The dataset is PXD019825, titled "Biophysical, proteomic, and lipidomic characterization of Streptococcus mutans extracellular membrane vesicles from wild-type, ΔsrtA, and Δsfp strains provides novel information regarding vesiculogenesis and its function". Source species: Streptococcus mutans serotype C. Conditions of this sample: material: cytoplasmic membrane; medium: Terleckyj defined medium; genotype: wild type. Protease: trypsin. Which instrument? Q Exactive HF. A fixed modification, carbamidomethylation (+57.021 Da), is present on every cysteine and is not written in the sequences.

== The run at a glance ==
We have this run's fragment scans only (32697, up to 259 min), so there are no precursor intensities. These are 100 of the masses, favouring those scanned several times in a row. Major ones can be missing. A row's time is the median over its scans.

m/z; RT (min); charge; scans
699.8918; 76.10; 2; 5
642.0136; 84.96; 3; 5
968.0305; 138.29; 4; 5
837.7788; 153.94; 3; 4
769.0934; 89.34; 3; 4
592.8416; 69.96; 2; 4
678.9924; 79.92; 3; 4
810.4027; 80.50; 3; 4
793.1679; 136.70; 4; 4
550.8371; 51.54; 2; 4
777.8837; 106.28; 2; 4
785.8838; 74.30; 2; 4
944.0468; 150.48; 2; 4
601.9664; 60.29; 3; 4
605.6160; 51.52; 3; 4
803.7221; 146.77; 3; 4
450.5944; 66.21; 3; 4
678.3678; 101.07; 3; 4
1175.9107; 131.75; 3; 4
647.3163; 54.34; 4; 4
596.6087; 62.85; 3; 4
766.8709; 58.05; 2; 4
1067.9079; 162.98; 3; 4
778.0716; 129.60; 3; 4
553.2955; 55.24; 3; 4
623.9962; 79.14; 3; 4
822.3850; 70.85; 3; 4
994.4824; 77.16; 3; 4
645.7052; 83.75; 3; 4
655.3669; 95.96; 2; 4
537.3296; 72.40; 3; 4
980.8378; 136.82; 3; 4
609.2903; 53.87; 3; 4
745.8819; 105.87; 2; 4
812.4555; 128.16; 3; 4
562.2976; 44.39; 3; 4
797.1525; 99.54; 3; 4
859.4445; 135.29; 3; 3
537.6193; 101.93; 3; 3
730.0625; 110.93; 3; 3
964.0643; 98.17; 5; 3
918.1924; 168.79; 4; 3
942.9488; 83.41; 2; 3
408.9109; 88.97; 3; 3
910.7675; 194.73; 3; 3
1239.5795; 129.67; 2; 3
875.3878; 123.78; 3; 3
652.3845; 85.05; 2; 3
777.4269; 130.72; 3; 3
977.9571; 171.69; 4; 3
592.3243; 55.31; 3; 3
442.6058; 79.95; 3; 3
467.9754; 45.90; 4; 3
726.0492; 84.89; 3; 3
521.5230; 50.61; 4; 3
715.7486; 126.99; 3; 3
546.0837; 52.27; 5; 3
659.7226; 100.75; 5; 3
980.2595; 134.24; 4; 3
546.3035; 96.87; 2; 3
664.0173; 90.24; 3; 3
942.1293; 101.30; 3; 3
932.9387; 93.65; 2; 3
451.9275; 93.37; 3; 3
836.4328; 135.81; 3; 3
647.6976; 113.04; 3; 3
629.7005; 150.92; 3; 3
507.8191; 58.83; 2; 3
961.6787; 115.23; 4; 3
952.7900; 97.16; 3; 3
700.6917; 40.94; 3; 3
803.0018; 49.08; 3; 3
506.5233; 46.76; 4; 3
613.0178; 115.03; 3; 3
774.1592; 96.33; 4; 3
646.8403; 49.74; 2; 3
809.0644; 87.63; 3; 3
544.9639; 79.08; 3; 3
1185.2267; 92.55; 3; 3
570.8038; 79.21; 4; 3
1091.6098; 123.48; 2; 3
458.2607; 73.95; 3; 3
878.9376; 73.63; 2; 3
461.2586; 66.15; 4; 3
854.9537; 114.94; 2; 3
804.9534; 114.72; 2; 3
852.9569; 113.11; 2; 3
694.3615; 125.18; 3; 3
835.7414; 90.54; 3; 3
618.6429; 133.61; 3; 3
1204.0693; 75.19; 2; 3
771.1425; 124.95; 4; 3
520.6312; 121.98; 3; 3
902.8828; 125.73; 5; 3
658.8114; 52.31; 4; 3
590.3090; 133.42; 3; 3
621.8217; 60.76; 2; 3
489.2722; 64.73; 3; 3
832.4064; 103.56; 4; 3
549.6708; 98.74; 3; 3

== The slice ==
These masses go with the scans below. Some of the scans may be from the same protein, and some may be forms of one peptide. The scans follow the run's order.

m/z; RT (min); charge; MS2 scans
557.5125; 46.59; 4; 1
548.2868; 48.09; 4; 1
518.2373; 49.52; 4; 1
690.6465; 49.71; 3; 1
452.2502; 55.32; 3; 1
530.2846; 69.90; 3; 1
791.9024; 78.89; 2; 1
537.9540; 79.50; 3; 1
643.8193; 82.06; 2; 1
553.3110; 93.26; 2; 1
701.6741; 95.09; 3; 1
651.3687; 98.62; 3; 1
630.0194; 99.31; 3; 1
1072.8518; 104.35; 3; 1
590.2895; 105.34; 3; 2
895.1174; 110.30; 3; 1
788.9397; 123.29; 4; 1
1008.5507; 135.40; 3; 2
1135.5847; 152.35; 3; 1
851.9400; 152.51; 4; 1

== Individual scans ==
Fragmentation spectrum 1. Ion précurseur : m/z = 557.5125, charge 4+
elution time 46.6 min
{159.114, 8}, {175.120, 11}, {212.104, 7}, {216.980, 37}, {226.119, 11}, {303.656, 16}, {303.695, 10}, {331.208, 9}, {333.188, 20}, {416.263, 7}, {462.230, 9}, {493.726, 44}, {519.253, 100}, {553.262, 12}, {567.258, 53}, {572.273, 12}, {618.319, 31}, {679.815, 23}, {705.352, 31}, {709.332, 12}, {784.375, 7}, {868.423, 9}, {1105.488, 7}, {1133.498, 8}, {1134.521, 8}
Matched peaks:
y1: 175.120
PQ internal: 226.119
y3: 333.188
y4: 462.230
b7^2+: 493.726
y5: 519.253
b8^2+: 567.258
b4: 572.273
y6: 618.319
b10^2+: 679.815
y7: 705.352
b5: 709.332
y8: 868.423
b8: 1133.498
Rank 1: RFMHHYNFPQYSVGETGR selected as M+1
How sure: high, 99%

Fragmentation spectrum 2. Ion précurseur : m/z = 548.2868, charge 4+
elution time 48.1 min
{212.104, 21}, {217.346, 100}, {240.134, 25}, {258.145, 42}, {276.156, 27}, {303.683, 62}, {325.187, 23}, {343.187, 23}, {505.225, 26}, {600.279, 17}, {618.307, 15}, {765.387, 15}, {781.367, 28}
Matched peaks:
y2-H2O: 258.145
y2: 276.156
PNI internal: 325.187
y4: 505.225
b5: 600.279
y5: 618.307
y6: 781.367
Rank 1: MEKPNIVQLNNKYINDEK
How sure: fairly high, 90%

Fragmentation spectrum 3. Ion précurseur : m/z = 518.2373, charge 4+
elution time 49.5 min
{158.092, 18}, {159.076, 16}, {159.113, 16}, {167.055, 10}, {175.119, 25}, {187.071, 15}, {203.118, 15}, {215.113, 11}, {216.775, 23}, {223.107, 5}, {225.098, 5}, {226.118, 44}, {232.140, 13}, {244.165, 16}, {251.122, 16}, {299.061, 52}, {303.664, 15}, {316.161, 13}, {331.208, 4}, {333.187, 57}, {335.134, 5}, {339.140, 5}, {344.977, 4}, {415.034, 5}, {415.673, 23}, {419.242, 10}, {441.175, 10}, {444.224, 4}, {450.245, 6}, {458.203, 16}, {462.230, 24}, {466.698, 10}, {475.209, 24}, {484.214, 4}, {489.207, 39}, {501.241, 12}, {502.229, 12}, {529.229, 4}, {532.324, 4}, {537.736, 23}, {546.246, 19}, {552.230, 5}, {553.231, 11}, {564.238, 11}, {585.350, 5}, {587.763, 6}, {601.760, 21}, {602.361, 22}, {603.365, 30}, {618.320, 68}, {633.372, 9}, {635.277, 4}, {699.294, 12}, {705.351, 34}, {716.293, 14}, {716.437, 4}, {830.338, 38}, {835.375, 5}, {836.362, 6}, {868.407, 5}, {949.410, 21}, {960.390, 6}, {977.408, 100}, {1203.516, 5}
Matched peaks:
y1-NH3: 158.092
TG internal: 159.076
y1: 175.119
GE internal: 187.071
y2-NH3: 215.113
y4-NH3^2+: 223.107
PQ internal: 226.118
y2: 232.140
a2: 251.122
y3-NH3: 316.161
y3: 333.187
b6^2+: 415.673
y4: 462.230
b7^2+: 489.207
y5-H2O: 501.241
y5-NH3: 502.229
b8^2+: 537.736
HHYN internal: 552.230
b4: 553.231
b9^2+: 601.760
y6: 618.320
y7: 705.351
b5: 716.293
b6: 830.338
y8: 868.407
a7: 949.410
b7: 977.408
Rank 1: FMHHYNFPQYSVGETGR
How sure: high, 99%
Probably mixed in: RYDEATGETLLMR, 3+, precursor 518.92. Ions: y3 419.242, y4 532.324, b4 564.238, y5 633.372, b5 635.277

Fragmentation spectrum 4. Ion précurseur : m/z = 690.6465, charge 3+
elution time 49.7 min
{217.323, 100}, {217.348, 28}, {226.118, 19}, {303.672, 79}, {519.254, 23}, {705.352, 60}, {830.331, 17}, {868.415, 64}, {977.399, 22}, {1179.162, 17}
Same neutral mass as scan 3, in a different charge state and at about the same time. The peaks in common include that scan's b6, b7, y7 and y8.
Matched peaks:
PQ internal: 226.118
y5: 519.254
y7: 705.352
b6: 830.331
y8: 868.415
b7: 977.399
Rank 1: FMHHYNFPQYSVGETGR
How sure: fairly high, 90%

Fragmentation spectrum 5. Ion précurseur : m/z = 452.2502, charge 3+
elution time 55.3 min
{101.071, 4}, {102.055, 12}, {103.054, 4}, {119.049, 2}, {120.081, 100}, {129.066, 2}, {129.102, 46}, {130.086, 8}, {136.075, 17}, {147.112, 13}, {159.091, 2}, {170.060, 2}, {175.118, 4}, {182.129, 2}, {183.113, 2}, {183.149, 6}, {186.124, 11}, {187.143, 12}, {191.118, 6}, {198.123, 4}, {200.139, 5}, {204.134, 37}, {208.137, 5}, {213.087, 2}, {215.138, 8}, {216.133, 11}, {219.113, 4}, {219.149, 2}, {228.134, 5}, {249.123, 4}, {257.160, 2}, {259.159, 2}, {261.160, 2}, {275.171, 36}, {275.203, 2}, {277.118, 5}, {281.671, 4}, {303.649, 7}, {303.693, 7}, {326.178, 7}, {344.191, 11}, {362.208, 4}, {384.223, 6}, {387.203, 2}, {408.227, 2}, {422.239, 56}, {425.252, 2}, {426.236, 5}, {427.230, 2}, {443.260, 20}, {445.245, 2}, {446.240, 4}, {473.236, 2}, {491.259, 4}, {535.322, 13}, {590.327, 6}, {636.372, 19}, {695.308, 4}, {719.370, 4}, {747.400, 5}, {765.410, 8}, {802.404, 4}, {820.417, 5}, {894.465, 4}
Matched peaks:
Imm-Q: 101.071
Imm-E: 102.055
Imm-F: 120.081
AG internal: 129.066
y1-H2O: 129.102
y1-NH3: 130.086
y1: 147.112
y2-H2O: 186.124
TI-CO internal: 187.143
FA-CO internal: 191.118
b2-H2O: 198.123
QV-CO internal: 200.139
y2: 204.134
TI internal: 215.138
b2: 216.133
FA internal: 219.113
QV internal: 228.134
FE-CO internal: 249.123
y3-H2O: 257.160
IF internal: 261.160
y3: 275.171
FE internal: 277.118
b3-H2O: 326.178
b3: 344.191
TIF internal: 362.208
y4: 422.239
b4-H2O: 425.252
b4-NH3: 426.236
b4: 443.260
y5: 535.322
b5: 590.327
y6: 636.372
b6: 719.370
y7-H2O: 747.400
y7: 765.410
b7-H2O: 802.404
b7: 820.417
y8-H2O: 894.465
Rank 1: SKQVFETIFAGK
How sure: high, 99%

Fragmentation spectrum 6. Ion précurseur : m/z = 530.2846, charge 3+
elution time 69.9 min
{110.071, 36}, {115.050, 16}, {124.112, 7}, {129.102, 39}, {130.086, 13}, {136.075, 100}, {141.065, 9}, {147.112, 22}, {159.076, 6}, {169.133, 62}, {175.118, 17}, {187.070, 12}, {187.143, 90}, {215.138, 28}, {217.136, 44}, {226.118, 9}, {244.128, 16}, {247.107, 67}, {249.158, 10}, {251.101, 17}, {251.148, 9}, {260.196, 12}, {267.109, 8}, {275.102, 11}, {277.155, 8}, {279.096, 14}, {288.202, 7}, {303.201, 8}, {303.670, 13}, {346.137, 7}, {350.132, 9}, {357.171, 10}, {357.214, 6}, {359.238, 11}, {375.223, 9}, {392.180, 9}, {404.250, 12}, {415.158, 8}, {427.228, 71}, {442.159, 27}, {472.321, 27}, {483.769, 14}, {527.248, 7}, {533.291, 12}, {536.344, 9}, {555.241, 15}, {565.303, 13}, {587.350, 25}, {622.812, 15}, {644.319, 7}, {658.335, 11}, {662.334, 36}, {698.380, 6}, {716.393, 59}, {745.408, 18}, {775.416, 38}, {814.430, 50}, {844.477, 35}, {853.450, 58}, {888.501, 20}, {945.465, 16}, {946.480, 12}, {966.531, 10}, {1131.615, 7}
Matched peaks:
b2: 115.050
y1-H2O: 129.102
y1-NH3: 130.086
y1: 147.112
y3: 303.201
y4: 404.250
y5: 533.291
b6-H2O: 555.241
y6-H2O: 644.319
y6: 662.334
y7: 775.416
b8: 814.430
y8: 888.501
y10: 1131.615
Rank 1: GGETIDKIIEETGVK
How sure: high, 99%

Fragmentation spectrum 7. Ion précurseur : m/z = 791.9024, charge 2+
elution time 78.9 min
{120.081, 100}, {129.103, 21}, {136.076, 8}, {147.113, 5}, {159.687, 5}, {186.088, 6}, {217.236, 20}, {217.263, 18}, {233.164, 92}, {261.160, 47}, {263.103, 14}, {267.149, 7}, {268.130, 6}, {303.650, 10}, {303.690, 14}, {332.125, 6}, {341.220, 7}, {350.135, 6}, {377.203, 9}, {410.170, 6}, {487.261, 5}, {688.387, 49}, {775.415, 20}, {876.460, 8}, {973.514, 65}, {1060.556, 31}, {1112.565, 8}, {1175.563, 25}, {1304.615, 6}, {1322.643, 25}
Matched peaks:
Imm-F: 120.081
y1-H2O: 129.103
y1: 147.113
a2: 233.164
b2: 261.160
FD internal: 263.103
FDS-H2O internal: 332.125
FDS internal: 350.135
y3: 377.203
FFD internal: 410.170
y9^2+: 487.261
y6: 688.387
y7: 775.415
y8: 876.460
y9: 973.514
y10: 1060.556
y11: 1175.563
y12-H2O: 1304.615
y12: 1322.643
Rank 1: LFFDSPTSPTLTEK
How sure: high, 99%

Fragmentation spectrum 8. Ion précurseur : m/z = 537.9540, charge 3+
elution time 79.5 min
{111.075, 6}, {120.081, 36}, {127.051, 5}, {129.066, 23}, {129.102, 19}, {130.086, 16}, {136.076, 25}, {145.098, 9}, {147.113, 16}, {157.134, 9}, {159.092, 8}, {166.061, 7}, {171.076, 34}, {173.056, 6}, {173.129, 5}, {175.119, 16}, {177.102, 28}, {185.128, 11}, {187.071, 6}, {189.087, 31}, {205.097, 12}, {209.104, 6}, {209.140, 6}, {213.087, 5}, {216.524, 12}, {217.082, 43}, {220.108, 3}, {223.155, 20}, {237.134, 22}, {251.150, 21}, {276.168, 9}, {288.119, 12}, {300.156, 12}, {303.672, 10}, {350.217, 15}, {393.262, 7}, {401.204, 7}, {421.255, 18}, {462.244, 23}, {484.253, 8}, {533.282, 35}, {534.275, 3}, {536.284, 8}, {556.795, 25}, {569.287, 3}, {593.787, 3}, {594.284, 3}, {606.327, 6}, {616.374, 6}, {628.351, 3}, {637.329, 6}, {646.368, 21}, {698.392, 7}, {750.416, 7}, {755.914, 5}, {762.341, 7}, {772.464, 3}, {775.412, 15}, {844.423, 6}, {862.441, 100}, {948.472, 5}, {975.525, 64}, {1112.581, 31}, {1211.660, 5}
Matched peaks:
AL-CO internal: 157.134
Imm-W: 159.092
y1: 175.119
AL internal: 185.128
DA internal: 187.071
a2: 189.087
VH-CO internal: 209.140
b2: 217.082
HI-CO internal: 223.155
VH internal: 237.134
HI internal: 251.150
y2: 276.168
b3: 288.119
DAL internal: 300.156
LVH internal: 350.217
b4: 401.204
ALVH internal: 421.255
y3: 462.244
y4: 533.282
y9^2+: 556.795
y10^2+: 606.327
y5-H2O: 628.351
b6: 637.329
y5: 646.368
y12^2+: 698.392
b7: 750.416
y13^2+: 755.914
y6: 775.412
y7-H2O: 844.423
y7: 862.441
b9-H2O: 948.472
y8: 975.525
y9: 1112.581
y10: 1211.660
Rank 1: TDALVHISEIAWTR
How sure: high, 99%

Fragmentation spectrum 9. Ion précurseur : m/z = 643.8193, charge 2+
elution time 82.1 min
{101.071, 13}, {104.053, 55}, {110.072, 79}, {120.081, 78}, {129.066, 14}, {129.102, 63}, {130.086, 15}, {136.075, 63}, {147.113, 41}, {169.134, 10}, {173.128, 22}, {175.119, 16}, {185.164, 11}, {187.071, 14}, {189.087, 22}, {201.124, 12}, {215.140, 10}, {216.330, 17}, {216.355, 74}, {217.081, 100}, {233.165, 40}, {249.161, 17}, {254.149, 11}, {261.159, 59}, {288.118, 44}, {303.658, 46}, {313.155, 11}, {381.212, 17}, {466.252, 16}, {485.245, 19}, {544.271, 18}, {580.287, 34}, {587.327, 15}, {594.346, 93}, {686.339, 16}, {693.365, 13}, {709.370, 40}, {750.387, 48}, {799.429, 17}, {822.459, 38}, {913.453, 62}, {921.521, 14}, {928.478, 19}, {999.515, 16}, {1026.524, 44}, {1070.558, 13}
Matched peaks:
Imm-F: 120.081
y1-H2O: 129.102
y1-NH3: 130.086
Imm-Y: 136.075
y1: 147.113
a2: 189.087
b2: 217.081
b3: 288.118
y3: 381.212
y4: 544.271
y6: 686.339
y7: 799.429
y8: 928.478
y9: 999.515
y10: 1070.558
Rank 1: TDAAELAAYFSK
How sure: high, 99%

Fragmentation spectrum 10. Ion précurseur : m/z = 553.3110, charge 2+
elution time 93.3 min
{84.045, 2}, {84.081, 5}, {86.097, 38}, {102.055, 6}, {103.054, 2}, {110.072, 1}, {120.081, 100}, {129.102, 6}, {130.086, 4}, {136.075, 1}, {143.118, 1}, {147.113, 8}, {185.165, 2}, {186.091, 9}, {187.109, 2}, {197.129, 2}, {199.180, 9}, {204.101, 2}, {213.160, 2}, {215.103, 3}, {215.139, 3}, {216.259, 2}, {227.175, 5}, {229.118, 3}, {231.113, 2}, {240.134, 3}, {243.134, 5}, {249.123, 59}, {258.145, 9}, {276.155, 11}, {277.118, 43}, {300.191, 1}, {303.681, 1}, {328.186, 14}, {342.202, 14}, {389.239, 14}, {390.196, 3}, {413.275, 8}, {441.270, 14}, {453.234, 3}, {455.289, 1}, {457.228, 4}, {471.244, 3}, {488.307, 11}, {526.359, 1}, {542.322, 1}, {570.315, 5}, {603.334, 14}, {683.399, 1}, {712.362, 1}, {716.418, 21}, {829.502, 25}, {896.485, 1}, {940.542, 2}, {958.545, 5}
Matched peaks:
Imm-E-H2O: 84.045
Imm-K-NH3: 84.081
Imm-L/I: 86.097
Imm-E: 102.055
Imm-F: 120.081
y1-H2O: 129.102
y1-NH3: 130.086
y1: 147.113
VI-CO internal: 185.165
DV-CO internal: 187.109
IL-CO internal: 199.180
VI internal: 213.160
DV internal: 215.103
EI-CO internal: 215.139
IL internal: 227.175
LD internal: 229.118
EI internal: 243.134
a2: 249.123
y2-H2O: 258.145
y2: 276.155
b2: 277.118
LDV internal: 328.186
ILD internal: 342.202
y3: 389.239
ILDV internal: 441.270
DVIE internal: 457.228
EILD internal: 471.244
y4: 488.307
y5: 603.334
y6: 716.418
y7: 829.502
y8-H2O: 940.542
y8: 958.545
Rank 1: FEILDVIEK
How sure: high, 99%

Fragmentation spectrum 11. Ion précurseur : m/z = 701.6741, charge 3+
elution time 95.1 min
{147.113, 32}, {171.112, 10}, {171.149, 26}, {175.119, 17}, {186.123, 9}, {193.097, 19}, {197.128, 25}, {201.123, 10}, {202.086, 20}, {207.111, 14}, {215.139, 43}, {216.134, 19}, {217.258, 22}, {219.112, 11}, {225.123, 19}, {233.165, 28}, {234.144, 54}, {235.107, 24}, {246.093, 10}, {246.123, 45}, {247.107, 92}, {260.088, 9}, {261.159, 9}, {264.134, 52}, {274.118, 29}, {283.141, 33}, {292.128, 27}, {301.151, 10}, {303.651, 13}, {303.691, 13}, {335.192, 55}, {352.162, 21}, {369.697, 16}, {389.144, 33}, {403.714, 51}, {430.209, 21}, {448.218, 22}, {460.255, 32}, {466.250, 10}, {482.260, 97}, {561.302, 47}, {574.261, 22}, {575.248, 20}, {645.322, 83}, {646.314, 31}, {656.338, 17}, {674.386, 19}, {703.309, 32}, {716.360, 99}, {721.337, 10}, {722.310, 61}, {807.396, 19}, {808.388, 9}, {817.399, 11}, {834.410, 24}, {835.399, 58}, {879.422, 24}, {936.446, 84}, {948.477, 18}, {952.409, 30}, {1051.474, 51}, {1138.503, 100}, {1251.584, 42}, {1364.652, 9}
Matched peaks: no ion series assigned
Rank 1: unidentified

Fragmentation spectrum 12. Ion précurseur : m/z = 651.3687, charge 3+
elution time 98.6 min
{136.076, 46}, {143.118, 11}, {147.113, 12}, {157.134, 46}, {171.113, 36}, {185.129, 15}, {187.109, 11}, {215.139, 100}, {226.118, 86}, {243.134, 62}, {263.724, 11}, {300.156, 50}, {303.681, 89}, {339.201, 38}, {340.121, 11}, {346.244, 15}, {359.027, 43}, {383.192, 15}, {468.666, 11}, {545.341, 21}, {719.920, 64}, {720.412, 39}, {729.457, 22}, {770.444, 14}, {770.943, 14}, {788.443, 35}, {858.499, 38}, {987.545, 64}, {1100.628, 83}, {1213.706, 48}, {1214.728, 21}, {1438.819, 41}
Matched peaks:
GI-CO internal: 143.118
y1: 147.113
AL-CO internal: 157.134
GI internal: 171.113
AL internal: 185.129
a2: 215.139
PQ internal: 226.118
b2: 243.134
b3: 300.156
PQI internal: 339.201
y3: 346.244
y5: 545.341
y13^2+: 719.920
y7: 729.457
y14^2+: 770.444
y14^2+ iso1: 770.943
y8: 858.499
y9: 987.545
y10: 1100.628
y11: 1213.706
y13: 1438.819
Rank 1: IEGITPQILEEALAQAKK
How sure: fairly high, 90%

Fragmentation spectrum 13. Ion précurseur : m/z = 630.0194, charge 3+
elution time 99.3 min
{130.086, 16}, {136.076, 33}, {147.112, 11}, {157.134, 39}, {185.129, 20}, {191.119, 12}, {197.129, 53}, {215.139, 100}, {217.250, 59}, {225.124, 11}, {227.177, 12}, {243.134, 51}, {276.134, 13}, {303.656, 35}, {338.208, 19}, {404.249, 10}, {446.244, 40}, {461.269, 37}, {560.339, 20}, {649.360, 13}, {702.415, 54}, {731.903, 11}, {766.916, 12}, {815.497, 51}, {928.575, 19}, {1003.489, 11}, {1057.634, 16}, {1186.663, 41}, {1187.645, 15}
Matched peaks:
y1-NH3: 130.086
y1: 147.112
IA-CO internal: 157.134
IA internal: 185.129
a2: 215.139
b2-H2O: 225.124
b2: 243.134
FQ internal: 276.134
b3-H2O: 338.208
y3: 404.249
y4: 461.269
y5: 560.339
y12-NH3^2+: 649.360
y7: 702.415
y14^2+: 766.916
y8: 815.497
y9: 928.575
y10: 1057.634
y11: 1186.663
Rank 1: ELIAFQEEIIAAVGKEK
How sure: high, 99%

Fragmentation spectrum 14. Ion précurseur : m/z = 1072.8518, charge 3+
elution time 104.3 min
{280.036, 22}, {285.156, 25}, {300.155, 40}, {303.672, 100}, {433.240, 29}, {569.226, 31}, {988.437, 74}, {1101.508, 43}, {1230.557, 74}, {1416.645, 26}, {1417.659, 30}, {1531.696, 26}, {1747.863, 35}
Matched peaks:
b3: 300.155
y4: 433.240
y8: 988.437
y9: 1101.508
y10: 1230.557
y12: 1416.645
y12 iso1: 1417.659
y13: 1531.696
Rank 1: GELLTTYLNQVPNNQDSVELDNYYTGQK
How sure: fairly high, 90%

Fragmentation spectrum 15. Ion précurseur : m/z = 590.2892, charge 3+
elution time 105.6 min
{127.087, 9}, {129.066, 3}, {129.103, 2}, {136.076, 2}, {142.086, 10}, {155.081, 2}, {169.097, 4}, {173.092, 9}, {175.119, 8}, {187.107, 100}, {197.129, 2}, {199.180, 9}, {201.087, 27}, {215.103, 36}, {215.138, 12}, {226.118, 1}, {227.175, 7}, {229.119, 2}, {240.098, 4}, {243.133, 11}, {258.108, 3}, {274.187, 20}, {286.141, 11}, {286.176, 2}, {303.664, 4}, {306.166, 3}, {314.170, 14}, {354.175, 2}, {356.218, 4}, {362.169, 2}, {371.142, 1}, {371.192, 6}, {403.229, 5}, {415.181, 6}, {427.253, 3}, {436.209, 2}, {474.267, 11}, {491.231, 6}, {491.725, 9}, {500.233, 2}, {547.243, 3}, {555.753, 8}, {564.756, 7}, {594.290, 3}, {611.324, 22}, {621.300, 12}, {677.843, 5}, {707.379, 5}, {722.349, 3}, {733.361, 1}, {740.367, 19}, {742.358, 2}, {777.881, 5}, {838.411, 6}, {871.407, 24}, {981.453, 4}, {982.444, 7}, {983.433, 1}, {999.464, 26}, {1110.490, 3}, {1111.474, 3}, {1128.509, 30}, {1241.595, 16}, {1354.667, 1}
Matched peaks:
AE-CO internal: 173.092
y1: 175.119
a2: 187.107
IL-CO internal: 199.180
AE internal: 201.087
b2: 215.103
EI-CO internal: 215.138
IL internal: 227.175
EV internal: 229.119
EQ-H2O internal: 240.098
EI internal: 243.133
EQ internal: 258.108
y2: 274.187
b3: 286.141
y5^2+: 306.166
AEI internal: 314.170
EIL internal: 356.218
LEQ internal: 371.192
y3: 403.229
b4: 415.181
AEIL internal: 427.253
y7^2+: 436.209
y4: 474.267
y8-H2O^2+: 491.231
y8-NH3^2+: 491.725
y8^2+: 500.233
y9-H2O^2+: 555.753
y9^2+: 564.756
y5: 611.324
y10^2+: 621.300
y11^2+: 677.843
y6-H2O: 722.349
y12-H2O^2+: 733.361
y6: 740.367
y12^2+: 742.358
y13^2+: 777.881
y7: 871.407
y8-H2O: 981.453
y8-NH3: 982.444
y8: 999.464
y9-H2O: 1110.490
y9-NH3: 1111.474
y9: 1128.509
y10: 1241.595
y11: 1354.667
Rank 1: DVAEILEQMEHAEVR
How sure: high, 99%

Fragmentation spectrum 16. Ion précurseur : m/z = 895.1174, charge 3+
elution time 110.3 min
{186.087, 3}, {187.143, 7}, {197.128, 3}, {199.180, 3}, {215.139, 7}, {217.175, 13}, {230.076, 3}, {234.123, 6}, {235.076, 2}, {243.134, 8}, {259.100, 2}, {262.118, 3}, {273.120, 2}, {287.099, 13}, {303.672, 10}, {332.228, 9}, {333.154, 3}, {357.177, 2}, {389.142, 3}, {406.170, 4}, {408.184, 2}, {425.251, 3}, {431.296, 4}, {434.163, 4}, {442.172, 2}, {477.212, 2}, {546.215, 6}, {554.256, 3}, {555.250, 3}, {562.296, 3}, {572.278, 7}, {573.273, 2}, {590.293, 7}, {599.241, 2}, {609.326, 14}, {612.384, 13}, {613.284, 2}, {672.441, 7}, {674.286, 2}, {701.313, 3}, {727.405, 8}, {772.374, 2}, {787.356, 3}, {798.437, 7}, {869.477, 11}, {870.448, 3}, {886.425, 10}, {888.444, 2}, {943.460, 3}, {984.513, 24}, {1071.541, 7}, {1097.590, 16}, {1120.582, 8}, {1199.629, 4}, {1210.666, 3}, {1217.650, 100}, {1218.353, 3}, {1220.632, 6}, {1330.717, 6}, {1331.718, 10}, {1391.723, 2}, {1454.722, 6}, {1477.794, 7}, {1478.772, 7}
Matched peaks: no ion series assigned
Rank 1: unknown

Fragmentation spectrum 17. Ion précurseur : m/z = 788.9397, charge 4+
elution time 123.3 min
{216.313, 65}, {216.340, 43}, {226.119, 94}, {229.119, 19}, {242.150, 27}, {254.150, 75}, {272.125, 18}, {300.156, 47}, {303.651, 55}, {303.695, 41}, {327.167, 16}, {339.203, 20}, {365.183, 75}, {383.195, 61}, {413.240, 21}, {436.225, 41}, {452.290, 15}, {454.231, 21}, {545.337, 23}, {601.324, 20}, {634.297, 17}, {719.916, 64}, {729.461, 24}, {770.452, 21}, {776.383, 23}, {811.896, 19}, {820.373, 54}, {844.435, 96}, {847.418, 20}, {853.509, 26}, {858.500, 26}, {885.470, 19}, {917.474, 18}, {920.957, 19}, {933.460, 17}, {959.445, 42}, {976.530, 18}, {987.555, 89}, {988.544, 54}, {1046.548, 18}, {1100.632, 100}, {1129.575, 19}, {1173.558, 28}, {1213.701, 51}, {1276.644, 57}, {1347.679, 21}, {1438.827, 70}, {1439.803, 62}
Matched peaks:
b3: 300.156
TPQ internal: 327.167
PQI internal: 339.203
b4-H2O: 383.195
IEGI internal: 413.240
PQIL internal: 452.290
b5-H2O: 454.231
y5: 545.337
y13^2+: 719.916
y7: 729.461
y14^2+: 770.452
b8: 844.435
y8: 858.500
b9: 959.445
y9: 987.555
y10: 1100.632
y11: 1213.701
y13: 1438.827
Rank 1: EGITALQMDIKIEGITPQILEEALAQAKK selected as M+1
How sure: fairly high, 90%

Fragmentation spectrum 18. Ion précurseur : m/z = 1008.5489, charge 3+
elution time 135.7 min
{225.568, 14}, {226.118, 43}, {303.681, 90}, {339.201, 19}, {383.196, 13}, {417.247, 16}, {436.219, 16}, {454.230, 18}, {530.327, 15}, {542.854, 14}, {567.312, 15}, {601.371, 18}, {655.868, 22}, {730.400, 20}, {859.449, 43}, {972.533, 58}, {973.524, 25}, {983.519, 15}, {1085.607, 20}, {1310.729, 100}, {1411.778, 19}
Matched peaks:
PQ internal: 226.118
PQI internal: 339.201
b4-H2O: 383.196
y4: 417.247
b5-H2O: 454.230
y5: 530.327
b6-H2O: 567.312
y6: 601.371
y12^2+: 655.868
y7: 730.400
y8: 859.449
y9: 972.533
y10: 1085.607
y12: 1310.729
y13: 1411.778
Rank 1: EGITALQMDIKIEGITPQILEEALAQAK
How sure: fairly high, 90%

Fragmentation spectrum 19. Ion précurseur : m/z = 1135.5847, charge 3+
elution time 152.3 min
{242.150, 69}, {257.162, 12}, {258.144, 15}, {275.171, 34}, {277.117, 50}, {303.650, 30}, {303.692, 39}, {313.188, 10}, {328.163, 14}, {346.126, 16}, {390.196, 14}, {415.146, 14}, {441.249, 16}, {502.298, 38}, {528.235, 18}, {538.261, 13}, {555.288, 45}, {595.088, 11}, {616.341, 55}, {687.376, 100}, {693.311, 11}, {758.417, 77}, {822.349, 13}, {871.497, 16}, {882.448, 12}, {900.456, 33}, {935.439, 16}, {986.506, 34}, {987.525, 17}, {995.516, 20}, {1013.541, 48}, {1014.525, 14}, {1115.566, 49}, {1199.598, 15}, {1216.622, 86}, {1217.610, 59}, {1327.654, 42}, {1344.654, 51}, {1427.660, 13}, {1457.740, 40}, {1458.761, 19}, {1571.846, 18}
Matched peaks:
b2: 242.150
y2-H2O: 257.162
y2-NH3: 258.144
y2: 275.171
FE internal: 277.117
b3: 313.188
QAQ internal: 328.163
DET internal: 346.126
b4: 441.249
y4: 502.298
b5-NH3: 538.261
b5: 555.288
y5: 616.341
y6: 687.376
y7: 758.417
y8: 871.497
b8-H2O: 882.448
b8: 900.456
b9: 1013.541
y10: 1115.566
y11-NH3: 1199.598
y11: 1216.622
y12-NH3: 1327.654
b12: 1344.654
Rank 1: IQAQNPFTISDETLFEILQTEDLAANNLQK
How sure: fairly high, 90%

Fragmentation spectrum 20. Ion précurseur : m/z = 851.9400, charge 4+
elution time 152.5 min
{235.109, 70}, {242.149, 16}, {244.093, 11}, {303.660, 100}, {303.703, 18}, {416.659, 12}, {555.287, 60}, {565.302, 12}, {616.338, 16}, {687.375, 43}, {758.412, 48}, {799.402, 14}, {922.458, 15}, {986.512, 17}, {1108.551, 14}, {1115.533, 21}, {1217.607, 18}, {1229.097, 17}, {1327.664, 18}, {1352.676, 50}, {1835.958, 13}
The same neutral mass as scan 19, in a different charge state and at about the same time. Shared peaks include scan 19's b2, b5, y5, y6 and y7.
Matched peaks:
b2: 242.149
b5: 555.287
y5: 616.338
y6: 687.375
y7: 758.412
b7: 799.402
Rank 1: IQAQNPFTISDETLFEILQTEDLAANNLQK
How sure: low, 60%

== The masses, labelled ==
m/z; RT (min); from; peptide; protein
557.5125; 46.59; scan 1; RFMHHYNFPQYSVGETGR selected as M+1; pnp
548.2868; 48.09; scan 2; MEKPNIVQLNNKYINDEK; Septum formation initiator family protein (A0AAX1K1V6)
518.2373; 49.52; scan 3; FMHHYNFPQYSVGETGR; pnp
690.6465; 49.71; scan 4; FMHHYNFPQYSVGETGR; pnp
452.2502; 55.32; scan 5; SKQVFETIFAGK; pnp
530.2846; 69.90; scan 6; GGETIDKIIEETGVK; pnp
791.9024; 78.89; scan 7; LFFDSPTSPTLTEK; rqcH
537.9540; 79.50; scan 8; TDALVHISEIAWTR; pnp
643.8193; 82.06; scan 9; TDAAELAAYFSK; rqcH
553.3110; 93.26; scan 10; FEILDVIEK; pnp
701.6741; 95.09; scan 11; not assigned; -
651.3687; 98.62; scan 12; IEGITPQILEEALAQAKK; pnp
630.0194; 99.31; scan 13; ELIAFQEEIIAAVGKEK; pnp
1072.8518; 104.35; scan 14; GELLTTYLNQVPNNQDSVELDNYYTGQK; rqcH
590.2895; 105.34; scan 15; DVAEILEQMEHAEVR; pnp
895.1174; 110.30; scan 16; not assigned; -
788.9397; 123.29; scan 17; EGITALQMDIKIEGITPQILEEALAQAKK selected as M+1; pnp
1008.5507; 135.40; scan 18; EGITALQMDIKIEGITPQILEEALAQAK; pnp
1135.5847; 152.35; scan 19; IQAQNPFTISDETLFEILQTEDLAANNLQK; rqcH
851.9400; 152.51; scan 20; IQAQNPFTISDETLFEILQTEDLAANNLQK (uncertain); rqcH, if the peptide is right

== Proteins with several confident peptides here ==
- Scans 1, 3, 4, 5, 6, 8, 10, 12, 13, 15, 17 and 18: 11 peptides of Polyribonucleotide nucleotidyltransferase (pnp, Q8DWB2). These scans cover residues 2-13, 212-228, 295-309, 378-395, 503-531, 534-542, 575-589 and 648-661 of its 730 residues.
- Scans 7, 9, 14 and 19: 4 peptides of Rqc2 homolog RqcH (rqcH, A0AAX1K3R5). These scans cover residues 168-197, 224-237, 313-340 and 488-499 of its 549 residues. Scan 20 may belong here too.